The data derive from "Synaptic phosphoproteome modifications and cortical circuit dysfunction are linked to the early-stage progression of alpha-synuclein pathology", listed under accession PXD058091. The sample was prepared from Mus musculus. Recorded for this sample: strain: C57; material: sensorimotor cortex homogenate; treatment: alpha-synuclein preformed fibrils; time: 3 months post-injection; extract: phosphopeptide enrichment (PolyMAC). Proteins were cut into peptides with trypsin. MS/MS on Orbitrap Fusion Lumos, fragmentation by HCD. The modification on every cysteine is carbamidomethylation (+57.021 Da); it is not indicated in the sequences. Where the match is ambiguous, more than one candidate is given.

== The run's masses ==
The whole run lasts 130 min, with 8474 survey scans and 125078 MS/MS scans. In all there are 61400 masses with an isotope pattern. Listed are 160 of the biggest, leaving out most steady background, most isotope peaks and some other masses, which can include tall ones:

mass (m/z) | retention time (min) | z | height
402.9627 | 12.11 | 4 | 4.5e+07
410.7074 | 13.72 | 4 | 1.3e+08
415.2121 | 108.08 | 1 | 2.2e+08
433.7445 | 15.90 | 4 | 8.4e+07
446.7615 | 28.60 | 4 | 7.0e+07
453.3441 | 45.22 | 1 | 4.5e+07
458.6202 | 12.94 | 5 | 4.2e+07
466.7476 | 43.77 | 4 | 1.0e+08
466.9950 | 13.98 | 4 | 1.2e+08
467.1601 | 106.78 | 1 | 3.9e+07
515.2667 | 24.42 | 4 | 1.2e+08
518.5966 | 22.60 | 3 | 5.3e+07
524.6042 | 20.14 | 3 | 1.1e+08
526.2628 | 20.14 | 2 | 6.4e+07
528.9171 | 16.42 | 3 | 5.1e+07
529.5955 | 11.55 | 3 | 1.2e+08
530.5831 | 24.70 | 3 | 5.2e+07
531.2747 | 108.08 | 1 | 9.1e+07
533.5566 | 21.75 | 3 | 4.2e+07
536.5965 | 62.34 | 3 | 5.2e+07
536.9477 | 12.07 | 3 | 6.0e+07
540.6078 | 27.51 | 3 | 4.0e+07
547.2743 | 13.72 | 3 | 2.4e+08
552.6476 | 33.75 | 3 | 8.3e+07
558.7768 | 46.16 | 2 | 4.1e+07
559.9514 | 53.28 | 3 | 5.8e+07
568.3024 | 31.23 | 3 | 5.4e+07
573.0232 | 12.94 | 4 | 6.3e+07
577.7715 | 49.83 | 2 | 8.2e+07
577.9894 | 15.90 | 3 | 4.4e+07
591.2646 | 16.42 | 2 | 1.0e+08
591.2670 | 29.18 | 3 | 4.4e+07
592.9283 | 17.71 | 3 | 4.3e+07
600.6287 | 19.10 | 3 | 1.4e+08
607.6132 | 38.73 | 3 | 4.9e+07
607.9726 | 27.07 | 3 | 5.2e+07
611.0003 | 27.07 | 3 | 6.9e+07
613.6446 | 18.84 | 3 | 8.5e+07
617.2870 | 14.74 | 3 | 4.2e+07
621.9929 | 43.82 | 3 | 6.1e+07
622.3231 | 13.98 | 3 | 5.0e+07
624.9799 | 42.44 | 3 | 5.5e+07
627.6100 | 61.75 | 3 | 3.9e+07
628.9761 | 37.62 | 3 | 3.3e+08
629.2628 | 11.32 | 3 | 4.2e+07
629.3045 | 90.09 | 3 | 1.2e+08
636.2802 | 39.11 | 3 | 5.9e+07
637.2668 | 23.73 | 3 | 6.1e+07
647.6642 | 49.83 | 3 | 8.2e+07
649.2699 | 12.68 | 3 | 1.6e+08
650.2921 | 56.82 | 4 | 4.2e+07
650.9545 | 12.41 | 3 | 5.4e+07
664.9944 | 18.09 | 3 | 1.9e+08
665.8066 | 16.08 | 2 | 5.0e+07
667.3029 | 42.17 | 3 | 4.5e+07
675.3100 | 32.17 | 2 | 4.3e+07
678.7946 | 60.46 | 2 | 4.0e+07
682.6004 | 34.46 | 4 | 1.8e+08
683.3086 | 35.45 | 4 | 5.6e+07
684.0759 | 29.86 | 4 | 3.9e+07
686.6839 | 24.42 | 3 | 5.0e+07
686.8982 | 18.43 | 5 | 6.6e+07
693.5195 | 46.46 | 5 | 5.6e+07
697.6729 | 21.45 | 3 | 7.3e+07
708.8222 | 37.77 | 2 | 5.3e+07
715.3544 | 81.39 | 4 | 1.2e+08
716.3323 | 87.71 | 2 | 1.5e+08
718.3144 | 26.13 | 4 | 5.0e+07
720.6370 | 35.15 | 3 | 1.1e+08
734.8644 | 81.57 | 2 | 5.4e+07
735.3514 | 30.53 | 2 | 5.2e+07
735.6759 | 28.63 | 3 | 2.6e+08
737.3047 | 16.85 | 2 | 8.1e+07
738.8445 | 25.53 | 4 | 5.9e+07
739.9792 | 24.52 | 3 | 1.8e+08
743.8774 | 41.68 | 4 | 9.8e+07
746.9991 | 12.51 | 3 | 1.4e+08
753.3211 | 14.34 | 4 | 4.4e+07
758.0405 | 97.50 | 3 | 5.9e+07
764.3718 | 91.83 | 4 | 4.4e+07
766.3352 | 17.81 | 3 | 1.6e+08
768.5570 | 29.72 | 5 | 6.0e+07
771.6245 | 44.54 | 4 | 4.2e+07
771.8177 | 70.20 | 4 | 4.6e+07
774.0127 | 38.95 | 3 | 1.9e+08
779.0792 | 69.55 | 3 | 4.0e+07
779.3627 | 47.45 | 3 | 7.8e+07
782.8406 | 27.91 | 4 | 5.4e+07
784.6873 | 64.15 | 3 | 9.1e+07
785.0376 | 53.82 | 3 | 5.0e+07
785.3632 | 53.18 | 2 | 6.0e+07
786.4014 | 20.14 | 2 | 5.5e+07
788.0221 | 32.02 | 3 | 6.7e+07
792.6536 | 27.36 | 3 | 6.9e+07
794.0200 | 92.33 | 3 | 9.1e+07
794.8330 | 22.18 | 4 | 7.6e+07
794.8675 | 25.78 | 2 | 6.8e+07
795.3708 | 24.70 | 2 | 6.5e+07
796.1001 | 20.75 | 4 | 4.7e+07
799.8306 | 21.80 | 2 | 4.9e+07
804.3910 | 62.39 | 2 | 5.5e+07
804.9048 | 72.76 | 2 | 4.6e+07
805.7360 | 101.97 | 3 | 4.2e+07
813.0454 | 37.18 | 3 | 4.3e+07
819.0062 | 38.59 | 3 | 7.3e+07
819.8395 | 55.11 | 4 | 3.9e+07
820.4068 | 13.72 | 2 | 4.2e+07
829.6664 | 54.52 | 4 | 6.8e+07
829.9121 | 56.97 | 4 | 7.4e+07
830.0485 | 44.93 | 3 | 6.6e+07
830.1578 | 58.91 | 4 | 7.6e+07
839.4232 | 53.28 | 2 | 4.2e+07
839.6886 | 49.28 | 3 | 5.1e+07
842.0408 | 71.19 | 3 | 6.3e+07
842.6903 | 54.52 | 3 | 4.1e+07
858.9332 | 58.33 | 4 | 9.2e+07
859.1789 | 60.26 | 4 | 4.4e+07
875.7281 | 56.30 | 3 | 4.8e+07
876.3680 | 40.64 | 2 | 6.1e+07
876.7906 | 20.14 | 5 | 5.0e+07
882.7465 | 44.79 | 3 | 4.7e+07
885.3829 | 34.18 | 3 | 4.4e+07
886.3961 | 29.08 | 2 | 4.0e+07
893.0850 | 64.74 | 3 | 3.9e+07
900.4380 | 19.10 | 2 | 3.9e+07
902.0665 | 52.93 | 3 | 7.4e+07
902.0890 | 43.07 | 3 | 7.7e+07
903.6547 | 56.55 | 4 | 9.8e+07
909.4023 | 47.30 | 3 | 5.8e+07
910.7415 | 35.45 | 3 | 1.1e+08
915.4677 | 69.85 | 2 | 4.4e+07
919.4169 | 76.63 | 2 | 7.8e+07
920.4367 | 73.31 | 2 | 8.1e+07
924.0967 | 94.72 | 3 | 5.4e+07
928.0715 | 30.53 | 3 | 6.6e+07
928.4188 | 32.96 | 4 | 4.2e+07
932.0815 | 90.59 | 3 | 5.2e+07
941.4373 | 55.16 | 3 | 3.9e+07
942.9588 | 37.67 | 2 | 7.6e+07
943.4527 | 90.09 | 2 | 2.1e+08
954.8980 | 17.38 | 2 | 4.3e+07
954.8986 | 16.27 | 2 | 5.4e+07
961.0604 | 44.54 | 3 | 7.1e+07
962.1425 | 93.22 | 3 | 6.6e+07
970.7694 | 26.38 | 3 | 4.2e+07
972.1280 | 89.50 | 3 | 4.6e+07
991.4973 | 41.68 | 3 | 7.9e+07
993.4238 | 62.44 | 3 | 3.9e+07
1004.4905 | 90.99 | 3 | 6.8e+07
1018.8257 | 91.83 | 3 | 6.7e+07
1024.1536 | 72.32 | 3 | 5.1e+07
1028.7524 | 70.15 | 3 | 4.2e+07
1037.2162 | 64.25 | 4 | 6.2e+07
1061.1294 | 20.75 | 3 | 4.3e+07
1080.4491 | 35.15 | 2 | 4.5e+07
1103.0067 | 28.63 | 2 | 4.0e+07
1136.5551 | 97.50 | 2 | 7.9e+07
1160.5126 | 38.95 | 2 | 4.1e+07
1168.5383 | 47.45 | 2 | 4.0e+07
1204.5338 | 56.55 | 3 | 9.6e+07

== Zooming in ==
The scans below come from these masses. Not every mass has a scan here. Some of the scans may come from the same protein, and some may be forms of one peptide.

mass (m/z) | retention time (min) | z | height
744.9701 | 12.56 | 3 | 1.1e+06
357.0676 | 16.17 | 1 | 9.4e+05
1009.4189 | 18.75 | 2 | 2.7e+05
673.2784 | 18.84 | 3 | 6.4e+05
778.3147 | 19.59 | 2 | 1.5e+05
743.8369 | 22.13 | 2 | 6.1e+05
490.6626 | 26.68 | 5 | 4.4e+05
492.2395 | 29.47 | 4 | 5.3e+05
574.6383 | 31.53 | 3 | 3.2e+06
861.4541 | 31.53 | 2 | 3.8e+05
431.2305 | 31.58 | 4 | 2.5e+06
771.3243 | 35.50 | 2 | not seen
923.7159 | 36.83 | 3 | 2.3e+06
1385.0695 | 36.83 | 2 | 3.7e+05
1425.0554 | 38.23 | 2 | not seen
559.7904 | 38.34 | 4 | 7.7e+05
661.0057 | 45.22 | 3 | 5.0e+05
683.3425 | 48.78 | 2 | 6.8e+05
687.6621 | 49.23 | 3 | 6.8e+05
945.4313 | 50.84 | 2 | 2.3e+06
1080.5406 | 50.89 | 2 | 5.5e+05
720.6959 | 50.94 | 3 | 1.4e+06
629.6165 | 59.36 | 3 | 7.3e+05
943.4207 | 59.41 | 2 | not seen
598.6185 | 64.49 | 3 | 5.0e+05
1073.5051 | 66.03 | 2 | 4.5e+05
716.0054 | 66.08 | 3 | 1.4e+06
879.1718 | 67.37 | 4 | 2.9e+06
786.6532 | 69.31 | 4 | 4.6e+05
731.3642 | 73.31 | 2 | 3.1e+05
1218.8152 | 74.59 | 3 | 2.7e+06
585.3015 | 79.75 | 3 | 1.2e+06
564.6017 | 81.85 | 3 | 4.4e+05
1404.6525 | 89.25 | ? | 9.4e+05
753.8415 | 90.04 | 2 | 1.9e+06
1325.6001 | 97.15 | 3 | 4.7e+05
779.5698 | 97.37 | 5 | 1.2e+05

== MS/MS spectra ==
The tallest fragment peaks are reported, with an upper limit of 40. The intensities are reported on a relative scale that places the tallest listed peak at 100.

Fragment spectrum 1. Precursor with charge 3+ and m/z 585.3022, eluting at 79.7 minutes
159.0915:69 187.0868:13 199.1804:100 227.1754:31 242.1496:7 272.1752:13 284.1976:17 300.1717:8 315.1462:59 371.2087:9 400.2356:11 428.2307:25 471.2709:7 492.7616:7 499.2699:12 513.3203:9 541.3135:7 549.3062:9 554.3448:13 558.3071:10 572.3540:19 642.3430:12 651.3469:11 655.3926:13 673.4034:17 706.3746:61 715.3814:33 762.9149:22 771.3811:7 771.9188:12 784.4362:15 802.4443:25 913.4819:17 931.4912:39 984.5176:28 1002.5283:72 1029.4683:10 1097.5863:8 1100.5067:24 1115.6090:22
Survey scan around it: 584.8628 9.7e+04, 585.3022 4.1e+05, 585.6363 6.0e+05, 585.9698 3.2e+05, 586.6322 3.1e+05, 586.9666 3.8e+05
Rank 1: ILGAWLAEETSS[+79.9663]LRK
Match probability: 60%
Alternative assignments: ILGAWLAEETS[+79.9663]SLRK (prob. 35%)
Positional isomers that this scan does not fully resolve.
Peak assignments, taking the likeliest candidate: 771.3811 y6, 1029.4683 y8, 1100.5067 y9, 227.1754 b2, 284.1976 b3, 541.3135 b5, 572.3540 y5-H3PO4, 673.4034 y6-H3PO4, 802.4443 y7-H3PO4, 931.4912 y8-H3PO4, 1002.5283 y9-H3PO4, 1115.6090 y10-H3PO4, 558.3071 y10-H3PO4²⁺, 651.3469 y11-H3PO4²⁺, 715.3814 y13-H3PO4²⁺, 771.9188 y14-H3PO4²⁺, 199.1804 a2, 513.3203 a5, 242.1496 int LGA, 272.1752 int WL-CO, 300.1717 int WL, 315.1462 int GAW, 371.2087 int AWL, 428.2307 int LGAW, 159.0915 imm W

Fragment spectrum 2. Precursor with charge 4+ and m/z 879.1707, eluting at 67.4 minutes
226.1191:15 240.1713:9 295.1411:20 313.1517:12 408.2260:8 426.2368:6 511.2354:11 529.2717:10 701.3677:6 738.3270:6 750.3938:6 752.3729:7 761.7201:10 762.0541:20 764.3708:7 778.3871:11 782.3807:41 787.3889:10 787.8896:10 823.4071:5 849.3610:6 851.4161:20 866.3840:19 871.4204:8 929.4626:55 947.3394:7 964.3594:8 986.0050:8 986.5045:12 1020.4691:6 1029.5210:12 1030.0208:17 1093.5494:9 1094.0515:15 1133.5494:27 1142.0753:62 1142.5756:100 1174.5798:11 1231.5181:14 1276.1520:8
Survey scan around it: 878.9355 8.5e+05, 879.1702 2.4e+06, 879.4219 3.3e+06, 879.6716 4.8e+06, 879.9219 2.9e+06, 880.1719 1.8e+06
Rank 1: QSGT[+79.9663]PPGMGAPGIPGASIVGGAGGREPSTTSGGGQLNR
Match probability: 60%
Alternative assignments: QS[+79.9663]GTPPGMGAPGIPGASIVGGAGGREPSTTSGGGQLNR (prob. 30%)
Positional isomers that this scan does not fully resolve.
Peak assignments, taking the likeliest candidate: 701.3677 y7, 1174.5798 y12, 787.3889 y16²⁺, 851.4161 y18²⁺, 929.4626 y20²⁺, 986.0050 y21²⁺, 1029.5210 y22²⁺, 1093.5494 y24²⁺, 1142.0753 y25²⁺, 761.7201 y25³⁺, 964.3594 b10, 1231.5181 b13, 778.3871 y16-H2O²⁺, 871.4204 y19-NH3²⁺, 738.3270 b8-H3PO4, 866.3840 b10-H3PO4, 947.3394 b10-NH3, 1133.5494 b13-H3PO4, 226.1191 int GAP, 313.1517 int PGAS, 426.2368 int PGASI, 511.2354 int PPGMGA, 762.0541 y25³⁺ 13C, 787.8896 y16²⁺ 13C, 986.5045 y21²⁺ 13C, 1030.0208 y22²⁺ 13C, 1094.0515 y24²⁺ 13C, 1142.5756 y25²⁺ 13C

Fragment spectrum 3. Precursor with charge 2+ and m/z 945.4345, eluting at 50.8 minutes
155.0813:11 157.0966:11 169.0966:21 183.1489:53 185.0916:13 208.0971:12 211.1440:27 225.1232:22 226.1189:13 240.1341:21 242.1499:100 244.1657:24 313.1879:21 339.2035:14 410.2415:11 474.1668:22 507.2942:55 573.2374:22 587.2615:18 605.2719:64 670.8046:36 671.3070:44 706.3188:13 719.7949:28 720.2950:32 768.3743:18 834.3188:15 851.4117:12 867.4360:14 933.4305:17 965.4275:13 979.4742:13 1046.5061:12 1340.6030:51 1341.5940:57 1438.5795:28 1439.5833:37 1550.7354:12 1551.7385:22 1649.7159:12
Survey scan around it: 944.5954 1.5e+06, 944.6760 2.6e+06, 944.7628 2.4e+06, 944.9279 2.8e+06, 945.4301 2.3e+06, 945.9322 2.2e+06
Rank 1: LQPLPSCEVCTPPS[+79.9663]PK
Match probability: 99%
Alternative assignments: none in contention
Peak assignments: 244.1657 y2, 605.2719 y5, 706.3188 y6, 965.4275 y8, 1438.5795 y12, 719.7949 y12²⁺, 242.1499 b2, 339.2035 b3, 313.1879 y3-H3PO4, 410.2415 y4-H3PO4, 507.2942 y5-H3PO4, 587.2615 y5-H2O, 768.3743 y7-H3PO4, 867.4360 y8-H3PO4, 1340.6030 y12-H3PO4, 670.8046 y12-H3PO4²⁺, 1550.7354 y14-H3PO4, 225.1232 b2-NH3, 157.0966 int PS-CO, 183.1489 int PL-CO, 185.0916 int PS, 211.1440 int PL, 226.1189 int QP, 474.1668 int PSCE, 573.2374 int PSCEV, 671.3070 y12-H3PO4²⁺ 13C, 720.2950 y12²⁺ 13C, 1439.5833 y12 13C, 1551.7385 y14-H3PO4 13C

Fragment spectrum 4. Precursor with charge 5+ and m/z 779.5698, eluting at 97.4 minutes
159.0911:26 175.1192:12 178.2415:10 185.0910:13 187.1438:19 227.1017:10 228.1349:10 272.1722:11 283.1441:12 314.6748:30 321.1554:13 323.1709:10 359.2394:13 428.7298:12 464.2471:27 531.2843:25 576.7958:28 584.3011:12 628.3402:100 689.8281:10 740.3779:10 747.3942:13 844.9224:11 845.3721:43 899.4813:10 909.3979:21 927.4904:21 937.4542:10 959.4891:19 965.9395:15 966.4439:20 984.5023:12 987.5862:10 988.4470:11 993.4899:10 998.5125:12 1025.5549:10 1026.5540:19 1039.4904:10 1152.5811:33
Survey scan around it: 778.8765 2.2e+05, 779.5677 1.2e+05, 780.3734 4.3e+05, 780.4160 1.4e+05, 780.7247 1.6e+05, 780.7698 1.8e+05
Rank 1: TLYEEAEEASDISQQVANLAIS[+79.9663]PTTPGPSWPGDALR
Match probability: 15%
Alternative assignments: TLYEEAEEAS[+79.9663]DISQQVANLAISPTTPGPSWPGDALR (prob. 10%); TLYEEAEEASDISQQVANLAISPTT[+79.9663]PGPSWPGDALR (prob. 10%); TLY[+79.9663]EEAEEASDISQQVANLAISPTTPGPSWPGDALR (prob. 10%); anything else (prob. 55%)
Positional isomers that this scan does not fully resolve.
Peak assignments, taking the likeliest candidate: 175.1192 y1, 359.2394 y3, 531.2843 y5, 628.3402 y6, 314.6748 y6²⁺, 998.5125 y9, 1152.5811 y11, 576.7958 y11²⁺, 187.1438 a2, 185.0910 int PS, 228.1349 int QV, 159.0911 imm W

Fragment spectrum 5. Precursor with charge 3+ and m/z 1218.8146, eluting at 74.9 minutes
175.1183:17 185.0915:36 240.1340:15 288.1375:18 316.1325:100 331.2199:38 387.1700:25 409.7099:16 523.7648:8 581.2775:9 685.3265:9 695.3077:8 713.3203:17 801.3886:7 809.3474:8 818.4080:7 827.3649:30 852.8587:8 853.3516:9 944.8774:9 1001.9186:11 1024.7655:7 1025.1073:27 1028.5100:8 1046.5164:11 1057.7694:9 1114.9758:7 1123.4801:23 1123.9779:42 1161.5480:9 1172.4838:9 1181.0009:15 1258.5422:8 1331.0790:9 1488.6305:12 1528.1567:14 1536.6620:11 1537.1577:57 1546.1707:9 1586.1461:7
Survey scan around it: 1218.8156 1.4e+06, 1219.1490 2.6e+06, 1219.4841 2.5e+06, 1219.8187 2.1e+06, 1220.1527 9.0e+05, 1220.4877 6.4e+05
Rank 1: [+42.0106]-AAMAPGGGGSGSGVNPFLS[+79.9663]DS[+79.9663]DEDDDEVAATEDRR
Match probability: 40%
Alternative assignments: [+42.0106]-AAMAPGGGGS[+79.9663]GSGVNPFLSDS[+79.9663]DEDDDEVAATEDRR (prob. 20%); [+42.0106]-AAMAPGGGGSGS[+79.9663]GVNPFLSDS[+79.9663]DEDDDEVAATEDRR (prob. 15%); anything else (prob. 25%)
Positional isomers that this scan does not fully resolve.
Peak assignments, taking the likeliest candidate: 175.1183 y1, 331.2199 y2, 818.4080 y7, 409.7099 y7²⁺, 1046.5164 y9, 523.7648 y9²⁺, 1161.5480 y10, 581.2775 y10²⁺, 185.0915 b2, 316.1325 b3, 387.1700 b4, 801.3886 y7-NH3, 1028.5100 y9-H2O, 852.8587 y15-H3PO4²⁺, 288.1375 a3

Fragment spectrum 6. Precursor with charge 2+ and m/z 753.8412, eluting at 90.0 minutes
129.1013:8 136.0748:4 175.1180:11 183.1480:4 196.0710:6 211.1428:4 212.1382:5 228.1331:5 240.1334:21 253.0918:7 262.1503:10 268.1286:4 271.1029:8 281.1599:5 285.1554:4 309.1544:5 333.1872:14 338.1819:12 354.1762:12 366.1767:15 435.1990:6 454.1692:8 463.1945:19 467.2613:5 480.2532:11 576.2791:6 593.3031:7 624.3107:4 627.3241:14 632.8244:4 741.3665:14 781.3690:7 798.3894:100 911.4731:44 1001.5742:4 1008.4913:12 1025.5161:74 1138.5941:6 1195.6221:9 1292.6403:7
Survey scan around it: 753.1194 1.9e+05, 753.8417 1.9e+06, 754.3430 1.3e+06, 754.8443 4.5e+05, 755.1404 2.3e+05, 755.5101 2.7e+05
Rank 1: GSS[+79.9663]GLNLGNFFASR
Match probability: 90%
Alternative assignments: GS[+79.9663]SGLNLGNFFASR (prob. 10%)
Positional isomers that this scan does not fully resolve.
Peak assignments, taking the likeliest candidate: 175.1180 y1, 262.1503 y2, 333.1872 y3, 480.2532 y4, 627.3241 y5, 741.3665 y6, 798.3894 y7, 911.4731 y8, 1025.5161 y9, 1138.5941 y10, 1195.6221 y11, 781.3690 y7-NH3, 1008.4913 y9-NH3, 632.8244 y12-H3PO4²⁺, 271.1029 b4-H3PO4, 228.1331 int LN, 285.1554 int GLN

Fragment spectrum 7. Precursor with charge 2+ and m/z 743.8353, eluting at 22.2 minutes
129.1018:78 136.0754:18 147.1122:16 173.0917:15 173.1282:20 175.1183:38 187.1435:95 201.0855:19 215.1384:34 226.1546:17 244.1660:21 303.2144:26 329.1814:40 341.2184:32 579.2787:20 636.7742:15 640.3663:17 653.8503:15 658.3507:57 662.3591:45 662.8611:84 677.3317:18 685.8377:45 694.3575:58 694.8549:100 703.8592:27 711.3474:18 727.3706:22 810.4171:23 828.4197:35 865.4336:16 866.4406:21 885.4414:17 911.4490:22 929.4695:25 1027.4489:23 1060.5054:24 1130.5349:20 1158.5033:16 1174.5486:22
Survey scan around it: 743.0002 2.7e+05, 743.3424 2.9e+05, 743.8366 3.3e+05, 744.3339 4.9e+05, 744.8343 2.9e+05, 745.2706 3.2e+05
Rank 1: TLNMTTS[+79.9663]PEEKR
Match probability: 99%
Alternative assignments: none in contention
Peak assignments: 175.1183 y1, 303.2144 y2, 658.3507 y5, 1027.4489 y8, 1158.5033 y9, 636.7742 y10²⁺, 215.1384 b2, 329.1814 b3, 727.3706 y6-H3PO4, 828.4197 y7-H3PO4, 929.4695 y8-H3PO4, 1060.5054 y9-H3PO4, 1174.5486 y10-H3PO4, 187.1435 a2, 694.8549 precursor-H3PO4²⁺

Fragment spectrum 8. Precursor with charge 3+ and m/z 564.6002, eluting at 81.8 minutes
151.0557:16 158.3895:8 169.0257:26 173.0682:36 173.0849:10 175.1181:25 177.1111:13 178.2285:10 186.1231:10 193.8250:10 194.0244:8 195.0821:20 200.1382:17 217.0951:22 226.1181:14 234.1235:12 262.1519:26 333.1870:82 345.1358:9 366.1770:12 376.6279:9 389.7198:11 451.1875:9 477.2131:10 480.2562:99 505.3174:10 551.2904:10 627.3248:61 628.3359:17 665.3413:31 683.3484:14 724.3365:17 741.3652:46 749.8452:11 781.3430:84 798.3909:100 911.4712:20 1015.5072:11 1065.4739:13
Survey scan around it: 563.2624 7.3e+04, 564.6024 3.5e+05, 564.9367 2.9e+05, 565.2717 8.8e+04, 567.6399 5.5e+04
Relative to scan 6, the neutral mass is about 185.11 Da heavier. Shared peaks include that scan's y1, y2, y3, y4, y5, y6, y7 and y8.
Rank 1: GKGS[+79.9663]SGLNLGNFFASR
Match probability: 50%
Alternative assignments: GKGSS[+79.9663]GLNLGNFFASR (prob. 45%)
Positional isomers that this scan does not fully resolve.
Peak assignments, taking the likeliest candidate: 175.1181 y1, 262.1519 y2, 333.1870 y3, 480.2562 y4, 627.3248 y5, 741.3652 y6, 798.3909 y7, 911.4712 y8, 186.1231 b2, 1065.4739 b11, 724.3365 y6-NH3, 226.1181 b3-NH3, 683.3484 b8-H3PO4

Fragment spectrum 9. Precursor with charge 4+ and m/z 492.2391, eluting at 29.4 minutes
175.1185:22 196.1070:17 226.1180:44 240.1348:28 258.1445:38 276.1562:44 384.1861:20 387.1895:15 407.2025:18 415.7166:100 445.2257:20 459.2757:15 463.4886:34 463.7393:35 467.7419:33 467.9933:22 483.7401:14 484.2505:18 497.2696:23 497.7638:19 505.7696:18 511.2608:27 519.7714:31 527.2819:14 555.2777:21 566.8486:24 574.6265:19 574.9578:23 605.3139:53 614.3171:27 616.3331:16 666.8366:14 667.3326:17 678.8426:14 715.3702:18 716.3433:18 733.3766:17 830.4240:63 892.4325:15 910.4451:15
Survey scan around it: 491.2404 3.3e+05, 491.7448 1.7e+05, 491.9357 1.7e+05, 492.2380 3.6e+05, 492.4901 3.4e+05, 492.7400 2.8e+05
Rank 1: KEGS[+79.9663]KEFIHPQSIEEK
Match probability: 99%
Alternative assignments: none in contention
Peak assignments: 276.1562 y2, 605.3139 y5, 733.3766 y6, 830.4240 y7, 415.7166 y7²⁺, 484.2505 y8²⁺, 614.3171 y10²⁺, 678.8426 y11²⁺, 258.1445 b2, 387.1895 y3-H2O, 716.3433 y6-NH3, 407.2025 y7-NH3²⁺, 240.1348 b2-H2O, 384.1861 b4-H3PO4, 519.7714 b9-H3PO4²⁺, 467.7419 precursor-H3PO4⁴⁺, 226.1180 int PQ, 555.2777 int PQSIE, 467.9933 precursor-H3PO4⁴⁺ 13C

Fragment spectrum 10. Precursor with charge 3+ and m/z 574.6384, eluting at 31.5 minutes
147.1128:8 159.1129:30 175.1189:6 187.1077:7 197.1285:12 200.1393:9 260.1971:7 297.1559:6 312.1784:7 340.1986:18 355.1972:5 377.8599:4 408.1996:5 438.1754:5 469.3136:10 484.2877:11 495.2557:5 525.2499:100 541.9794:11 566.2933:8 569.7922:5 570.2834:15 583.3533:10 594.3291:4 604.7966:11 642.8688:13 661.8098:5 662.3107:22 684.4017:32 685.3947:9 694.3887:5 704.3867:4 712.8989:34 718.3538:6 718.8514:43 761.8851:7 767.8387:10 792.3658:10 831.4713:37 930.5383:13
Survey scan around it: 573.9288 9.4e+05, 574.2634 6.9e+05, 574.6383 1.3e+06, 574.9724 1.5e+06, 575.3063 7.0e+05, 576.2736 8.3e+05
Rank 1: AKGT[+79.9663]PEKVFTVSHIK
Match probability: 99%
Alternative assignments: none in contention
Peak assignments: 147.1128 y1, 260.1971 y2, 484.2877 y4, 583.3533 y5, 684.4017 y6, 831.4713 y7, 930.5383 y8, 642.8688 y11²⁺, 761.8851 y13²⁺, 200.1393 b2, 438.1754 b4, 792.3658 b7, 570.2834 b10²⁺, 712.8989 y13-H3PO4²⁺, 340.1986 b4-H3PO4, 566.2933 b6-H3PO4, 694.3887 b7-H3PO4, 541.9794 precursor-H3PO4³⁺, 159.1129 int VS-CO, 187.1077 int VS, 355.1972 int PEK

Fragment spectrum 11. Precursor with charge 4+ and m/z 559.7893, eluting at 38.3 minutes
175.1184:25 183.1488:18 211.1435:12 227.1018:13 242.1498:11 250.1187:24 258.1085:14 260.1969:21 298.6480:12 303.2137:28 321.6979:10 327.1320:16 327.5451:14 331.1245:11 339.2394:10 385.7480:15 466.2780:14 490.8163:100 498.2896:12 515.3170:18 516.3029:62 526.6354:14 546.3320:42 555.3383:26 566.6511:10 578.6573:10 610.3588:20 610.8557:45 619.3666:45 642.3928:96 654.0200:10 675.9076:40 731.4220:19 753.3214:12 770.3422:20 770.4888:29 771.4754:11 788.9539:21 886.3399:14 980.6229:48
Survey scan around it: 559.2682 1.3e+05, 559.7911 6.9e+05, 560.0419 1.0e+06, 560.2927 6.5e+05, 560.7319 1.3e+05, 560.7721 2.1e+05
Rank 1: NYKSS[+79.9663]PEIQEPIKPLEKR
Match probability: 65%
Alternative assignments: NY[+79.9663]KSSPEIQEPIKPLEKR (prob. 15%); NYKS[+79.9663]SPEIQEPIKPLEKR (prob. 15%)
Positional isomers that this scan does not fully resolve.
Peak assignments, taking the likeliest candidate: 175.1184 y1, 303.2137 y2, 642.3928 y5, 321.6979 y5²⁺, 770.4888 y6, 385.7480 y6²⁺, 980.6229 y8, 490.8163 y8²⁺, 327.5451 y8³⁺, 555.3383 y9²⁺, 619.3666 y10²⁺, 675.9076 y11²⁺, 788.9539 y13²⁺, 886.3399 b7, 546.3320 y9-H2O²⁺, 610.3588 y10-H2O²⁺, 610.8557 y10-NH3²⁺, 731.4220 y12-H2O²⁺, 250.1187 a2, 183.1488 int PI-CO, 211.1435 int PI, 227.1018 int PE, 242.1498 int IQ, 258.1085 int QE, 339.2394 int PIK

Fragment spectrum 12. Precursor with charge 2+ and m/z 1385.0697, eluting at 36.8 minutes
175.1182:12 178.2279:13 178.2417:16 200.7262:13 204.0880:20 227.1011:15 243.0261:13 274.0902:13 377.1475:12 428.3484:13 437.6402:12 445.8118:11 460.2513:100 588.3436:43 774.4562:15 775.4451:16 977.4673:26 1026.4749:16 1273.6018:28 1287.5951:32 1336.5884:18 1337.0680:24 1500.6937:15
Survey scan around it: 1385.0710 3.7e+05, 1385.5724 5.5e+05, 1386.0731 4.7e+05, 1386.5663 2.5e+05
Rank 1: GYSS[+79.9663]PEPDIQDSSGS[+79.9663]EAQSVKPSTR
Match probability: 25%
Alternative assignments: GYSS[+79.9663]PEPDIQDS[+79.9663]SGSEAQSVKPSTR (prob. 20%); GYSS[+79.9663]PEPDIQDSS[+79.9663]GSEAQSVKPSTR (prob. 15%); anything else (prob. 40%)
Positional isomers that this scan does not fully resolve.
Peak assignments, taking the likeliest candidate: 175.1182 y1, 460.2513 y4, 588.3436 y5, 774.4562 y7, 1500.6937 y14, 377.1475 b4-H3PO4

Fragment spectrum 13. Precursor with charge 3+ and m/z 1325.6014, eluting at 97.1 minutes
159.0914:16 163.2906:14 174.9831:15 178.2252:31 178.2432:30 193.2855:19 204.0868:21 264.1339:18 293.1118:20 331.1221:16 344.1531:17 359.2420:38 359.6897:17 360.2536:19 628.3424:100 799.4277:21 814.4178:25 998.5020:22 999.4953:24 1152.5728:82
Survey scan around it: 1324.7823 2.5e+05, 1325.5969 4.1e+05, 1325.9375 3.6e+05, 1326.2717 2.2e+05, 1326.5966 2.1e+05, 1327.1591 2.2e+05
Rank 1: TLYEEAEEASDISQQVANLAIS[+79.9663]PTT[+79.9663]PGPSWPGDALR at M+1
Match probability: 20%
Alternative assignments: TLYEEAEEAS[+79.9663]DISQQVANLAIS[+79.9663]PTTPGPSWPGDALR at M+1 (prob. 5%); TLYEEAEEASDIS[+79.9663]QQVANLAIS[+79.9663]PTTPGPSWPGDALR at M+1 (prob. 5%); anything else (prob. 70%)
Positional isomers that this scan does not fully resolve.
Peak assignments, taking the likeliest candidate: 359.2420 y3, 628.3424 y6, 814.4178 y7, 998.5020 y9, 1152.5728 y11, 293.1118 int YE, 344.1531 int SQQ, 159.0914 imm W

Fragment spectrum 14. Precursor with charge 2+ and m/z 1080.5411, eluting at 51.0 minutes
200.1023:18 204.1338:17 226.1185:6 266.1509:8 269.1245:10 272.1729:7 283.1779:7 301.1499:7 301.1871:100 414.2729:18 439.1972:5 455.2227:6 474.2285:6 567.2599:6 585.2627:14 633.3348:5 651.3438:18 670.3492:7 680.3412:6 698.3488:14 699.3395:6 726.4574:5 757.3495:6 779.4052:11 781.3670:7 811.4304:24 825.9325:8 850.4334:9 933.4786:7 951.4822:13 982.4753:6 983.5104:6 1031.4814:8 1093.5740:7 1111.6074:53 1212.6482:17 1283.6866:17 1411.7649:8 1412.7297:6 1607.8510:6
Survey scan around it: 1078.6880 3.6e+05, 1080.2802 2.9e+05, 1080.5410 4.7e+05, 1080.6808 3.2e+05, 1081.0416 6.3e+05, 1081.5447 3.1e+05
Rank 1: AQSVS[+79.9663]PVQATPSGGSAQLLPGK
Match probability: 70%
Alternative assignments: AQS[+79.9663]VSPVQATPSGGSAQLLPGK (prob. 20%)
Positional isomers that this scan does not fully resolve.
Peak assignments, taking the likeliest candidate: 204.1338 y2, 301.1871 y3, 414.2729 y4, 726.4574 y7, 1111.6074 y12, 1212.6482 y13, 1283.6866 y14, 1411.7649 y15, 1607.8510 y17, 200.1023 b2, 283.1779 y3-H2O, 633.3348 y14-H2O²⁺, 269.1245 b3-H2O, 455.2227 b5-H3PO4, 651.3438 b7-H3PO4, 779.4052 b8-H3PO4, 850.4334 b9-H3PO4, 951.4822 b10-H3PO4, 301.1499 int QAT

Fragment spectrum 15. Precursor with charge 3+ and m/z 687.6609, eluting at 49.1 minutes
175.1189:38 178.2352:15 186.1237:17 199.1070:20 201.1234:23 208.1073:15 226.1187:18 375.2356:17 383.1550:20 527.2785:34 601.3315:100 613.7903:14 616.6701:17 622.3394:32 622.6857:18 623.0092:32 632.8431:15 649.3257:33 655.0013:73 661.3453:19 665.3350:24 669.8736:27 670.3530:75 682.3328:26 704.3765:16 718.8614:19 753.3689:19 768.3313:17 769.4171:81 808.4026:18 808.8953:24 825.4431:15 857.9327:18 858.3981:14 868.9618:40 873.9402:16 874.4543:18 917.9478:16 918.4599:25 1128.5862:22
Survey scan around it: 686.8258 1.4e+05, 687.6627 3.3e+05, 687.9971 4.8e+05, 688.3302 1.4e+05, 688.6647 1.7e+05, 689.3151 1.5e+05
Rank 1: KSLES[+79.9663]PLSSGKVS[+79.9663]PESIR
Match probability: 98%
Alternative assignments: none in contention
Peak assignments: 175.1189 y1, 375.2356 y3, 601.3315 y5, 768.3313 y6, 613.7903 y11²⁺, 718.8614 y13²⁺, 670.3530 y6-H3PO4, 769.4171 y7-H3PO4, 669.8736 y13-H3PO4²⁺, 753.3689 y14-H3PO4²⁺, 917.9478 y17-H3PO4²⁺, 199.1070 b2-NH3, 527.2785 b5-H3PO4, 655.0013 precursor-H3PO4³⁺, 186.1237 int GK, 201.1234 int SL

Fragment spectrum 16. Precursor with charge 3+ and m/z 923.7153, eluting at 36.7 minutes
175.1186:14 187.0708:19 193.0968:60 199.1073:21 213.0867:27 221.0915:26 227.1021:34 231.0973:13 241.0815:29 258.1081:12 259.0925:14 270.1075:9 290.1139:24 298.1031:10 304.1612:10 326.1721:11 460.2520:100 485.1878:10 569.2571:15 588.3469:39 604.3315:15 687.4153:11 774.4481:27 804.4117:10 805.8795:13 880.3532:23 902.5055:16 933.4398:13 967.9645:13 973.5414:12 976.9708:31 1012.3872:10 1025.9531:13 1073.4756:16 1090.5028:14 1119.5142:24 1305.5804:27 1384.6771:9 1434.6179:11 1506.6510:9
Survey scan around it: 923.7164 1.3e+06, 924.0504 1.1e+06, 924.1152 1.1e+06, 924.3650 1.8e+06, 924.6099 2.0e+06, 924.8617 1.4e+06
Rank 1: GYSSPEPDIQDS[+79.9663]S[+79.9663]GSEAQSVKPSTR
Match probability: 20%
Alternative assignments: GYSSPEPDIQDS[+79.9663]SGS[+79.9663]EAQSVKPSTR (prob. 20%); GYSSPEPDIQDSS[+79.9663]GS[+79.9663]EAQSVKPSTR (prob. 15%); GYS[+79.9663]S[+79.9663]PEPDIQDSSGSEAQSVKPSTR (prob. 5%); anything else (prob. 40%)
Positional isomers that this scan does not fully resolve.
Peak assignments, taking the likeliest candidate: 175.1186 y1, 460.2520 y4, 588.3469 y5, 687.4153 y6, 774.4481 y7, 902.5055 y8, 973.5414 y9, 221.0915 b2, 1025.9531 y19-H3PO4²⁺, 290.1139 b3-H2O, 193.0968 a2, 199.1073 int PE-CO, 213.0867 int PD, 227.1021 int PE, 326.1721 int PDI, 569.2571 int PDIQD

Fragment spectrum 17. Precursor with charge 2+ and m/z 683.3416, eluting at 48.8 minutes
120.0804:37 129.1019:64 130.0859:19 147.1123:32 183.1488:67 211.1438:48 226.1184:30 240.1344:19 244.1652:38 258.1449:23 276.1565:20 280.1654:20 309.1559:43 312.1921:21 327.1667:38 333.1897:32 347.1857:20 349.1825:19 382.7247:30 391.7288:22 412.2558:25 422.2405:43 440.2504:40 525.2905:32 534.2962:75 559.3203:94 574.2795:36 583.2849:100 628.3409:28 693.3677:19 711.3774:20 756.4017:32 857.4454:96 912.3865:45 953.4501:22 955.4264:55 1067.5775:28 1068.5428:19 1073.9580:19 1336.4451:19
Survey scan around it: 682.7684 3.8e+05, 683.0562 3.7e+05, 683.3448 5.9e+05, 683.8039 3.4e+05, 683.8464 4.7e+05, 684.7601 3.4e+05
Rank 1: LSPLTQS[+79.9663]PLSSR
Match probability: 99%
Alternative assignments: none in contention
Peak assignments: 349.1825 y3, 559.3203 y5, 955.4264 y8, 583.2849 y10²⁺, 628.3409 y6-H3PO4, 756.4017 y7-H3PO4, 857.4454 y8-H3PO4, 1067.5775 y10-H3PO4, 534.2962 y10-H3PO4²⁺, 574.2795 y10-H2O²⁺, 280.1654 b3-H2O, 312.1921 int PLT, 440.2504 int PLTQ

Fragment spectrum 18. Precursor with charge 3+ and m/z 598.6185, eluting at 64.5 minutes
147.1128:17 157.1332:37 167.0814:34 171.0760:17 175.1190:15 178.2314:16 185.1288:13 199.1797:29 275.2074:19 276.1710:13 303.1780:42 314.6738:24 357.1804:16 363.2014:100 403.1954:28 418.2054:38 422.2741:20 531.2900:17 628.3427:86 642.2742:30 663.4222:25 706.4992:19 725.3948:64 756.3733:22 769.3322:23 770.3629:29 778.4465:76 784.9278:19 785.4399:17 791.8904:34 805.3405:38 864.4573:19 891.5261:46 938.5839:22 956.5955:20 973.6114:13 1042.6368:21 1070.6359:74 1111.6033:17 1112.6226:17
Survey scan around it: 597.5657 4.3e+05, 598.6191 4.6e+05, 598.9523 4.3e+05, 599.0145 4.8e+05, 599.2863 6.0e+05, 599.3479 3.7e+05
Rank 1: LAS[+79.9663]TDDGYIDLQFKK
Match probability: 60%
Alternative assignments: LAST[+79.9663]DDGYIDLQFKK (prob. 40%)
Positional isomers that this scan does not fully resolve.
Peak assignments, taking the likeliest candidate: 147.1128 y1, 275.2074 y2, 422.2741 y3, 663.4222 y5, 778.4465 y6, 891.5261 y7, 1111.6033 y9, 185.1288 b2, 756.3733 y13-H3PO4²⁺, 791.8904 y14-H3PO4²⁺, 642.2742 b7-H3PO4, 805.3405 b8-H3PO4, 157.1332 a2

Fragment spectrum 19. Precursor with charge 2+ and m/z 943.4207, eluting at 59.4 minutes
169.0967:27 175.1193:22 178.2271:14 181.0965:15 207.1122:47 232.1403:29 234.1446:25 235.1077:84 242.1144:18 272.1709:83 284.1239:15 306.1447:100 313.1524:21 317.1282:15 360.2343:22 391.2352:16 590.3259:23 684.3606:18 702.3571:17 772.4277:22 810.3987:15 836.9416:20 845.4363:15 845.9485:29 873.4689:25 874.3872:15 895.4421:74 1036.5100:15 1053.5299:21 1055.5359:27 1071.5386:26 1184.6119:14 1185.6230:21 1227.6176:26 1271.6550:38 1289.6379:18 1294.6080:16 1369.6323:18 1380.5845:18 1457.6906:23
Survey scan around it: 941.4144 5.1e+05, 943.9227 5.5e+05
Rank 1: YAALSLS[+79.9663]ETS[+79.9663]LTEKGR
Match probability: 80%
Alternative assignments: YAALSLS[+79.9663]ET[+79.9663]SLTEKGR (prob. 5%); YAALS[+79.9663]LSETS[+79.9663]LTEKGR (prob. 5%)
Positional isomers that this scan does not fully resolve.
Peak assignments, taking the likeliest candidate: 175.1193 y1, 232.1403 y2, 360.2343 y3, 590.3259 y5, 1380.5845 y11, 235.1077 b2, 306.1447 b3, 772.4277 y7-H3PO4, 1369.6323 y12-H3PO4, 207.1122 a2

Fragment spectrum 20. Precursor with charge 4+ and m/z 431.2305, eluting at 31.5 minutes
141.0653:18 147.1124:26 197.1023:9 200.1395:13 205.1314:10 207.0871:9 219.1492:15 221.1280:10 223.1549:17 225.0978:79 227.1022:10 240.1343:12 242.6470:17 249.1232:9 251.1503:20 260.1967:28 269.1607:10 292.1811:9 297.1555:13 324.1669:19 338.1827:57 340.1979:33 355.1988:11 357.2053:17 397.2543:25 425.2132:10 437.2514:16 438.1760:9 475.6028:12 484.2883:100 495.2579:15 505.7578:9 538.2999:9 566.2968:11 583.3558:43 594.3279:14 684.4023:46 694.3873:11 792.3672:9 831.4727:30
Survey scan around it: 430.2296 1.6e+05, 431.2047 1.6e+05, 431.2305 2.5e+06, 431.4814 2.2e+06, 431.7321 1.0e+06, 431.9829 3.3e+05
Same neutral mass as scan 10, in a different charge state and at about the same time. Recurring here: scan 10's b4, b7, y1, y2, y4, y5, y6 and y7.
Rank 1: AKGT[+79.9663]PEKVFTVSHIK
Match probability: 99%
Alternative assignments: none in contention
Peak assignments: 147.1124 y1, 260.1967 y2, 397.2543 y3, 484.2883 y4, 242.6470 y4²⁺, 583.3558 y5, 292.1811 y5²⁺, 684.4023 y6, 831.4727 y7, 200.1395 b2, 438.1760 b4, 792.3672 b7, 240.1343 b3-NH3, 340.1979 b4-H3PO4, 437.2514 b5-H3PO4, 566.2968 b6-H3PO4, 694.3873 b7-H3PO4, 197.1023 int SH-CO, 207.0871 int SH-H2O, 221.1280 int FT-CO, 223.1549 int HI-CO, 225.0978 int SH, 227.1022 int PE, 249.1232 int FT, 251.1503 int HI, 324.1669 int VSH, 338.1827 int SHI, 355.1988 int PEK, 425.2132 int TVSH

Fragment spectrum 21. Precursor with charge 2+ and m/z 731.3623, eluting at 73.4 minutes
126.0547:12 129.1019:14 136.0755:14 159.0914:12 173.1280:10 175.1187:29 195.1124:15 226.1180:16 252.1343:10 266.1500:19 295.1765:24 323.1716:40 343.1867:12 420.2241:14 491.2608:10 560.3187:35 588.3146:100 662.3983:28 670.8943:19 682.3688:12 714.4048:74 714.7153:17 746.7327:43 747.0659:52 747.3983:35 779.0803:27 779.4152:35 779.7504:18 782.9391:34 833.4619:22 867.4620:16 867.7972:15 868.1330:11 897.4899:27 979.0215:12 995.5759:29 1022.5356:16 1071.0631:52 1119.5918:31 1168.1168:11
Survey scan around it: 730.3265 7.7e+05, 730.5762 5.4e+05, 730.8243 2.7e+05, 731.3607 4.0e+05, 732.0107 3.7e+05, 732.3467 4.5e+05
Rank 1: LS[+79.9663]IHDVPSSLWK
Match probability: 35%
Alternative assignments: LSIHDVPS[+79.9663]SLWK (prob. 15%); LSIHDVPSS[+79.9663]LWK (prob. 10%); anything else (prob. 40%)
Positional isomers that this scan does not fully resolve.
Peak assignments, taking the likeliest candidate: 129.1019 y1-H2O, 682.3688 precursor-H3PO4²⁺, 159.0914 imm W

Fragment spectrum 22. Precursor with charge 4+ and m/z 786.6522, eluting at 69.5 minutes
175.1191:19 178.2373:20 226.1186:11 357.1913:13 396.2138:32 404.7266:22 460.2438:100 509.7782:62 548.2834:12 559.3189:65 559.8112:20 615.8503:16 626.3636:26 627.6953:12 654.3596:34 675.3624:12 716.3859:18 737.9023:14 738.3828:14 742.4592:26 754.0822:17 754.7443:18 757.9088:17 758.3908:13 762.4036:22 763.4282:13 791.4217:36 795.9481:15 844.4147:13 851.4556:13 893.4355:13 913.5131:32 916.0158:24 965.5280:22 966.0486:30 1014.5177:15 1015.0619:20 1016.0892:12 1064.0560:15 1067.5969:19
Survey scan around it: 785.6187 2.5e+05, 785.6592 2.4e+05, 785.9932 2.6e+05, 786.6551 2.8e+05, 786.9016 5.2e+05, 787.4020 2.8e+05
Rank 1: RAEPSLHQVVLQPSRLS[+79.9663]PLTQS[+79.9663]PLSSR
Match probability: 65%
Alternative assignments: RAEPSLHQVVLQPS[+79.9663]RLSPLTQS[+79.9663]PLSSR (prob. 15%); RAEPSLHQVVLQPSRLS[+79.9663]PLT[+79.9663]QSPLSSR (prob. 5%); anything else (prob. 15%)
Positional isomers that this scan does not fully resolve.
Peak assignments, taking the likeliest candidate: 175.1191 y1, 559.3189 y5, 893.4355 y15²⁺, 357.1913 b3, 654.3596 b6, 791.4217 b7, 396.2138 b7²⁺, 460.2438 b8²⁺, 509.7782 b9²⁺, 615.8503 b11²⁺, 1067.5969 y10-H3PO4, 626.3636 a6, 763.4282 a7, 226.1186 int QP

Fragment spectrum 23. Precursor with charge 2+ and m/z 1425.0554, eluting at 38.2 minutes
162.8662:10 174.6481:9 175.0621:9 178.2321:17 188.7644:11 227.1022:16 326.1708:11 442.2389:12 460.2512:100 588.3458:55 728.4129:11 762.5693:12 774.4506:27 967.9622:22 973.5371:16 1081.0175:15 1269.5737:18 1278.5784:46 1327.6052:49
Rank 1: GYS[+79.9663]S[+79.9663]PEPDIQDS[+79.9663]SGSEAQSVKPSTR
Match probability: 5%
Alternative assignments: GYSS[+79.9663]PEPDIQDS[+79.9663]SGS[+79.9663]EAQSVKPSTR (prob. 5%); GYSS[+79.9663]PEPDIQDS[+79.9663]S[+79.9663]GSEAQSVKPSTR (prob. 5%); GYS[+79.9663]S[+79.9663]PEPDIQDSSGS[+79.9663]EAQSVKPSTR (prob. 5%); anything else (prob. 80%)
Positional isomers that this scan does not fully resolve.
Peak assignments, taking the likeliest candidate: 460.2512 y4, 588.3458 y5, 774.4506 y7, 973.5371 y9, 442.2389 y4-H2O, 227.1022 int PE, 326.1708 int PDI

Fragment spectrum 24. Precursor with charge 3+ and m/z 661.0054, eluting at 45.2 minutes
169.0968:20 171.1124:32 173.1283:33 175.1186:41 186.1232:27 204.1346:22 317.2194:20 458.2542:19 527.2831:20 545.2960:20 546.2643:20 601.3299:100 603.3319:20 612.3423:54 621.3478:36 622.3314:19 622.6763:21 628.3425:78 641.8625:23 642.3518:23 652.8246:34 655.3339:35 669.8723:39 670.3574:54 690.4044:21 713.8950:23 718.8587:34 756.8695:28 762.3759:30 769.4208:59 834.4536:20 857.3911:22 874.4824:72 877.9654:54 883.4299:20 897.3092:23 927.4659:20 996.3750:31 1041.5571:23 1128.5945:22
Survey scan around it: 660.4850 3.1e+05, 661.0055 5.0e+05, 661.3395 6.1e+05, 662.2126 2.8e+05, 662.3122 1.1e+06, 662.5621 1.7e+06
Against scan 15, the neutral mass is about 79.97 Da lighter. The peaks in common include scan 15's y1, y5 and y13²⁺.
Rank 1: KSLESPLSSGKVS[+79.9663]PESIR
Match probability: 99%
Alternative assignments: none in contention
Peak assignments: 175.1186 y1, 601.3299 y5, 718.8587 y13²⁺, 762.3759 y14²⁺, 883.4299 y16²⁺, 458.2542 b4, 545.2960 b5, 642.3518 b6, 670.3574 y6-H3PO4, 769.4208 y7-H3PO4, 1041.5571 y10-H3PO4, 1128.5945 y11-H3PO4, 621.3478 y12-H3PO4²⁺, 669.8723 y13-H3PO4²⁺, 834.4536 y16-H3PO4²⁺, 877.9654 y17-H3PO4²⁺, 527.2831 b5-H2O, 641.8625 b13-H3PO4²⁺, 628.3425 precursor-H3PO4³⁺, 655.3339 precursor-NH3³⁺, 186.1232 int GK

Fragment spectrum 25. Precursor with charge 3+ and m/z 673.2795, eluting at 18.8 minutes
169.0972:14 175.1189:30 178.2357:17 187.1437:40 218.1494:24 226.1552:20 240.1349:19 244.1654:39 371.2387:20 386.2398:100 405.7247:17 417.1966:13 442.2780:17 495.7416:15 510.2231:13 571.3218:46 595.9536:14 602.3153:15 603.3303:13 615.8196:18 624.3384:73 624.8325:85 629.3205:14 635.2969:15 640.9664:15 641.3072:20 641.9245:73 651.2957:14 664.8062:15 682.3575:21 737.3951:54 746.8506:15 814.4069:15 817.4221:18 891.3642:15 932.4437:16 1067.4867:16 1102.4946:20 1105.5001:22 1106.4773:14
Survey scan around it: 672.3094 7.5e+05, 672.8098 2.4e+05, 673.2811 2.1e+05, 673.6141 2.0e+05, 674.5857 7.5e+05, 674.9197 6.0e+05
Rank 1: TLRAPS[+79.9663]ESS[+79.9663]DDQGQPAAK
Match probability: 45%
Alternative assignments: TLRAPS[+79.9663]ES[+79.9663]SDDQGQPAAK (prob. 35%); TLRAPSES[+79.9663]S[+79.9663]DDQGQPAAK (prob. 10%)
Positional isomers that this scan does not fully resolve.
Peak assignments, taking the likeliest candidate: 218.1494 y2, 386.2398 y4, 571.3218 y6, 814.4069 y8, 371.2387 b3, 442.2780 b4, 682.3575 y7-NH3, 737.3951 b7-H3PO4, 187.1437 a2, 240.1349 int PAA

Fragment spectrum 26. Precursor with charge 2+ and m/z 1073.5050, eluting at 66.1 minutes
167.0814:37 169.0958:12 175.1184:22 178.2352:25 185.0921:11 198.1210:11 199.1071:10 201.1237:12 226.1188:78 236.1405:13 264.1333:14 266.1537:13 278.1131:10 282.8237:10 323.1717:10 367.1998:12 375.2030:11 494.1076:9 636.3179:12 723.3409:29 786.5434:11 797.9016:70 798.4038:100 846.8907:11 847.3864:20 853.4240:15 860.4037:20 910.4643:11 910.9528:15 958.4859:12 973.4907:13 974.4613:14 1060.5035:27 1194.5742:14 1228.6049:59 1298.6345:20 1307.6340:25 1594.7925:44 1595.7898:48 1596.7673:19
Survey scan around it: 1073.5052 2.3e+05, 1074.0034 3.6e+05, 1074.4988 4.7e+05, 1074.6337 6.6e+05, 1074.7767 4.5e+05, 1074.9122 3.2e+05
Rank 1: DLPQPSLS[+79.9663]PASLHSQGFER
Match probability: 85%
Alternative assignments: DLPQPS[+79.9663]LSPASLHSQGFER (prob. 15%)
Positional isomers that this scan does not fully resolve.
Peak assignments, taking the likeliest candidate: 175.1184 y1, 636.3179 y5, 723.3409 y6, 860.4037 y7, 973.4907 y8, 1060.5035 y9, 1228.6049 y11, 846.8907 y15²⁺, 1594.7925 y15-H3PO4, 797.9016 y15-H3PO4²⁺, 910.4643 y17-H3PO4²⁺, 201.1237 a2, 323.1717 int PQP, 798.4038 y15-H3PO4²⁺ 13C, 847.3864 y15²⁺ 13C, 1595.7898 y15-H3PO4 13C

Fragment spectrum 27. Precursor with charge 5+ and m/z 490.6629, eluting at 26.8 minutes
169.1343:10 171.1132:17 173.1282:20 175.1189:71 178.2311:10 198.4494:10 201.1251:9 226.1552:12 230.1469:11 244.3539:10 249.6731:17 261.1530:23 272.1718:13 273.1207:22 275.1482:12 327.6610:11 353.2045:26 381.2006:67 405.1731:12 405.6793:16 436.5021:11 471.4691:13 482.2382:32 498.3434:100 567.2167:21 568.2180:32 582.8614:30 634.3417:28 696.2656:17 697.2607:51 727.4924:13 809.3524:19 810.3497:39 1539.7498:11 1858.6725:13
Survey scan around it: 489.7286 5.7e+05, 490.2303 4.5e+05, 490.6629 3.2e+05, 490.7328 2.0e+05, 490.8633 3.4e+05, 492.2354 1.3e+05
Rank 1: RSHPASASAPRS[+79.9663]PPAATTKPLLR
Match probability: 45%
Alternative assignments: RSHPAS[+79.9663]ASAPRSPPAATTKPLLR (prob. 25%); RSHPASAS[+79.9663]APRSPPAATTKPLLR (prob. 20%); anything else (prob. 10%)
Positional isomers that this scan does not fully resolve.
Peak assignments, taking the likeliest candidate: 175.1189 y1, 498.3434 y4, 249.6731 y4²⁺, 727.4924 y6, 582.8614 y11²⁺, 634.3417 y18³⁺, 381.2006 b3, 275.1482 b5²⁺, 353.2045 a3, 226.1552 int KP

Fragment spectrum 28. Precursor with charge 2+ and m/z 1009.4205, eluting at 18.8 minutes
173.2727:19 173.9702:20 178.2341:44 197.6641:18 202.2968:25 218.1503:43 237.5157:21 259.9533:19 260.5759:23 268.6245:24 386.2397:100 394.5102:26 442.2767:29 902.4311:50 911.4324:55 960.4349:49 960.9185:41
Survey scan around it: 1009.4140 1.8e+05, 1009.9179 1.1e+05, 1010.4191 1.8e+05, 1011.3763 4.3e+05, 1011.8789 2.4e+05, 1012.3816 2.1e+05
Rank 1: TLRAPSES[+79.9663]S[+79.9663]DDQGQPAAK
Match probability: 20%
Alternative assignments: TLRAPS[+79.9663]ESS[+79.9663]DDQGQPAAK (prob. 20%); TLRAPS[+79.9663]ES[+79.9663]SDDQGQPAAK (prob. 15%); anything else (prob. 45%)
Positional isomers that this scan does not fully resolve.
Peak assignments, taking the likeliest candidate: 218.1503 y2, 386.2397 y4, 442.2767 b4, 911.4324 y9-H2O, 960.4349 precursor-H3PO4²⁺

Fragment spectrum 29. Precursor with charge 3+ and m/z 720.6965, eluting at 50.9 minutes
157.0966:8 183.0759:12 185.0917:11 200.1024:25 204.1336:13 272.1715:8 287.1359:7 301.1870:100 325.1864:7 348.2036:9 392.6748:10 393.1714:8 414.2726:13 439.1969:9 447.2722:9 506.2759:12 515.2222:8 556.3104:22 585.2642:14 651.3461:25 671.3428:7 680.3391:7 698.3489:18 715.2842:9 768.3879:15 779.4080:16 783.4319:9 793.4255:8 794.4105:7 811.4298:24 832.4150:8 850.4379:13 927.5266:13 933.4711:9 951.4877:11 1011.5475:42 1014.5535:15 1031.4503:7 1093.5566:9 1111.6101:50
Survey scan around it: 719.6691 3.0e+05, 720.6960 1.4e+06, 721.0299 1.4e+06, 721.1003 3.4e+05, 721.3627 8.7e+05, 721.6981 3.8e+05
Rank 1: AQSVS[+79.9663]PVQATPSGGSAQLLPGK
Match probability: 95%
Alternative assignments: none in contention
Peak assignments: 204.1336 y2, 301.1870 y3, 414.2726 y4, 927.5266 y10, 1014.5535 y11, 1111.6101 y12, 556.3104 y12²⁺, 200.1024 b2, 287.1359 b3, 183.0759 b2-NH3, 651.3461 b7-H3PO4, 779.4080 b8-H3PO4, 850.4379 b9-H3PO4, 951.4877 b10-H3PO4, 1031.4503 b10-H2O, 157.0966 int PS-CO, 185.0917 int PS, 325.1864 int PVQ

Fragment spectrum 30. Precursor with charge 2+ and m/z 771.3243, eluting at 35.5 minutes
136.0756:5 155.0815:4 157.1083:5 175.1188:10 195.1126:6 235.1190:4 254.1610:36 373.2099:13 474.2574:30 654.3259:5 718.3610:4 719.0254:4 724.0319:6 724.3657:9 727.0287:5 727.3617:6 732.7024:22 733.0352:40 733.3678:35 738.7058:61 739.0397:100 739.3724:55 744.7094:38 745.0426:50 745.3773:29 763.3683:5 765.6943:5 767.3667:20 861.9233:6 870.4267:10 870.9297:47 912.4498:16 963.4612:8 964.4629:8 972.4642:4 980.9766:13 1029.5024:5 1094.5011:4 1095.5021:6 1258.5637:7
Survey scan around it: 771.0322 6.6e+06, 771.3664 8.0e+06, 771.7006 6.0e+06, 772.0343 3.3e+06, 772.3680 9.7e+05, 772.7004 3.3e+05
Rank 1: RPSQPPAS[+79.9663]S[+79.9663]TPEK
Match probability: 60%
Alternative assignments: RPS[+79.9663]QPPASS[+79.9663]TPEK (prob. 20%); RPS[+79.9663]QPPAS[+79.9663]STPEK (prob. 10%); anything else (prob. 10%)
Positional isomers that this scan does not fully resolve.
Peak assignments, taking the likeliest candidate: 373.2099 y3, 474.2574 y4, 254.1610 b2

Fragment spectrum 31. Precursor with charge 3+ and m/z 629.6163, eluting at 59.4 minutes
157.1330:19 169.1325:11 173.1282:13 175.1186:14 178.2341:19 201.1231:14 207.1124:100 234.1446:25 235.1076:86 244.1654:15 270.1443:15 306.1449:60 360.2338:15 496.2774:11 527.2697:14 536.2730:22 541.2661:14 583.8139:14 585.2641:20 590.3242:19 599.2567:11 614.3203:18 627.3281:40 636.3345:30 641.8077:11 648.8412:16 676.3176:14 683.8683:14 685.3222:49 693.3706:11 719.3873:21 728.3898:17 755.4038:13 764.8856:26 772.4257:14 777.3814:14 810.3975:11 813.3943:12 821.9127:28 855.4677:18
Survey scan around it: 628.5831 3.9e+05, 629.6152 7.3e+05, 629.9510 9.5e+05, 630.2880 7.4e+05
Rank 1: YAALSLS[+79.9663]ETS[+79.9663]LTEKGR at M+1
Match probability: 65%
Alternative assignments: YAALSLSET[+79.9663]S[+79.9663]LTEKGR at M+1 (prob. 15%); YAALSLS[+79.9663]ET[+79.9663]SLTEKGR at M+1 (prob. 5%); anything else (prob. 15%)
Positional isomers that this scan does not fully resolve.
Peak assignments, taking the likeliest candidate: 175.1186 y1, 360.2338 y3, 590.3242 y5, 235.1076 b2, 306.1449 b3, 772.4257 y7-H3PO4, 585.2641 y10-H3PO4²⁺, 641.8077 y11-H3PO4²⁺, 685.3222 y12-H3PO4²⁺, 777.3814 y14-H3PO4²⁺, 207.1124 a2, 173.1282 int LS-CO, 201.1231 int LS

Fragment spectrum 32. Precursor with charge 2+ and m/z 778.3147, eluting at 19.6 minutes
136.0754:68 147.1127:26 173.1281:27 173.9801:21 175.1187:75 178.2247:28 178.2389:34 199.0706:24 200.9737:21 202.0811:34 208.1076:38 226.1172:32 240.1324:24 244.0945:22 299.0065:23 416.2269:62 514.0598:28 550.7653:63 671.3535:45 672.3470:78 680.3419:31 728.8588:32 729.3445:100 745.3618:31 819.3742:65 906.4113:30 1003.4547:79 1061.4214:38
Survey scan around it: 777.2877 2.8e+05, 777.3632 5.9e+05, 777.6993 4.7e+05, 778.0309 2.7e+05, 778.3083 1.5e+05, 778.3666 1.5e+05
Rank 1: NSSS[+79.9663]PPSPSSMNQR
Match probability: 70%
Alternative assignments: NSS[+79.9663]SPPSPSSMNQR (prob. 15%)
Positional isomers that this scan does not fully resolve.
Peak assignments, taking the likeliest candidate: 175.1187 y1, 819.3742 y7, 906.4113 y8, 1003.4547 y9, 550.7653 y10²⁺, 202.0811 b2

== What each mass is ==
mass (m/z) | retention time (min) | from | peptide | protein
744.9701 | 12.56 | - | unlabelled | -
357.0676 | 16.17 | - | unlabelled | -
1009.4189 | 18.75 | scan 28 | TLRAPSES[+79.9663]S[+79.9663]DDQGQPAAK (only a guess) | Igsf9b, if the peptide is right
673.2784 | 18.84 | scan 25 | TLRAPS[+79.9663]ESS[+79.9663]DDQGQPAAK (site uncertain) | Igsf9b
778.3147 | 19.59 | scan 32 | NSSS[+79.9663]PPSPSSMNQR (site uncertain) | Irf2bp2
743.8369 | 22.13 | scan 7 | TLNMTTS[+79.9663]PEEKR | Gmps
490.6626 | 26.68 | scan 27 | RSHPASASAPRS[+79.9663]PPAATTKPLLR (site uncertain) | Paqr9
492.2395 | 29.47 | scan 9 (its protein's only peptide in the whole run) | KEGS[+79.9663]KEFIHPQSIEEK | Ate1 (rests on one peptide)
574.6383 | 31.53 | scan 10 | AKGT[+79.9663]PEKVFTVSHIK | Sv2b
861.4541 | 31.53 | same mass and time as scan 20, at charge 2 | AKGT[+79.9663]PEKVFTVSHIK | Sv2b
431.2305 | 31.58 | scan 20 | AKGT[+79.9663]PEKVFTVSHIK | Sv2b
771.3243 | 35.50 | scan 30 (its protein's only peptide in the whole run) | RPSQPPAS[+79.9663]S[+79.9663]TPEK (site uncertain) | Unc13c (rests on one peptide)
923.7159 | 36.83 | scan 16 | GYSSPEPDIQDS[+79.9663]S[+79.9663]GSEAQSVKPSTR (only a guess) | Osbpl8, if the peptide is right
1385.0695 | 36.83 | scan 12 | GYSS[+79.9663]PEPDIQDSSGS[+79.9663]EAQSVKPSTR (only a guess) | Osbpl8, if the peptide is right
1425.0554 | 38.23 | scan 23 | GYS[+79.9663]S[+79.9663]PEPDIQDS[+79.9663]SGSEAQSVKPSTR (only a guess) | Osbpl8, if the peptide is right
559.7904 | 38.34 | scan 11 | NYKSS[+79.9663]PEIQEPIKPLEKR (site uncertain) | Relch
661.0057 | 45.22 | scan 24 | KSLESPLSSGKVS[+79.9663]PESIR | Igsf9b
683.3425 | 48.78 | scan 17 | LSPLTQS[+79.9663]PLSSR | Igsf9b
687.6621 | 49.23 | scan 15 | KSLES[+79.9663]PLSSGKVS[+79.9663]PESIR | Igsf9b
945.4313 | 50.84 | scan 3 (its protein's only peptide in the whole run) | LQPLPSCEVCTPPS[+79.9663]PK | Rgs19 (rests on one peptide)
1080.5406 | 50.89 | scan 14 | AQSVS[+79.9663]PVQATPSGGSAQLLPGK (site uncertain) | Cic
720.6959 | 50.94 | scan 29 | AQSVS[+79.9663]PVQATPSGGSAQLLPGK | Cic
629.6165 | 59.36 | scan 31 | YAALSLS[+79.9663]ETS[+79.9663]LTEKGR at M+1 (site uncertain) | Ajm1
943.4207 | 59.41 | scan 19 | YAALSLS[+79.9663]ETS[+79.9663]LTEKGR (site uncertain) | Ajm1
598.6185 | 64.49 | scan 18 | LAS[+79.9663]TDDGYIDLQFKK (site uncertain) | Tmem230
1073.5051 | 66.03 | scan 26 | DLPQPSLS[+79.9663]PASLHSQGFER (site uncertain) | Osbpl8
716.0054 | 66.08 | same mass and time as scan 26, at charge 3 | DLPQPSLS[+79.9663]PASLHSQGFER (site uncertain) | Osbpl8
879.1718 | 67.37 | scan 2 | QSGT[+79.9663]PPGMGAPGIPGASIVGGAGGREPSTTSGGGQLNR (site uncertain) | Relch
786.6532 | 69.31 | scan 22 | RAEPSLHQVVLQPSRLS[+79.9663]PLTQS[+79.9663]PLSSR (site uncertain) | Igsf9b
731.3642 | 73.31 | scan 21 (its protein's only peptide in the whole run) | LS[+79.9663]IHDVPSSLWK (only a guess) | Unc5a, if the peptide is right (rests on one peptide)
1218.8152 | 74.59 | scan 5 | [+42.0106]-AAMAPGGGGSGSGVNPFLS[+79.9663]DS[+79.9663]DEDDDEVAATEDRR (only a guess) | Relch, if the peptide is right
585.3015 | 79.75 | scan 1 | ILGAWLAEETSS[+79.9663]LRK (site uncertain) | Ncdn
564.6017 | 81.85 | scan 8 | GKGS[+79.9663]SGLNLGNFFASR (site uncertain) | Pam
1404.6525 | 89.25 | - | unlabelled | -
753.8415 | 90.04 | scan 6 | GSS[+79.9663]GLNLGNFFASR (site uncertain) | Pam
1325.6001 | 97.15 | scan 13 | TLYEEAEEASDISQQVANLAIS[+79.9663]PTT[+79.9663]PGPSWPGDALR at M+1 (only a guess) | Ncdn, if the peptide is right
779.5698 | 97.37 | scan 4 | TLYEEAEEASDISQQVANLAIS[+79.9663]PTTPGPSWPGDALR (only a guess) | Ncdn, if the peptide is right

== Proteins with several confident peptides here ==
- Scans 2 and 11: 2 peptides of RAB11-binding protein RELCH (Relch, Q148V7). These scans cover residues 140-177 and 240-257 of its 1216 residues. Scan 5 may belong here too.
- Scans 6 and 8: 2 peptides of Peptidyl-glycine alpha-amidating monooxygenase (Pam, P97467). These scans cover residues 921-936 of its 979 residues.
- Scans 15, 17, 22, 24 and 25: 4 peptides of Protein turtle homolog B (Igsf9b, E9PZ19). These scans cover residues 771-806 and 1186-1212 of its 1328 residues. Scan 28 may belong here too.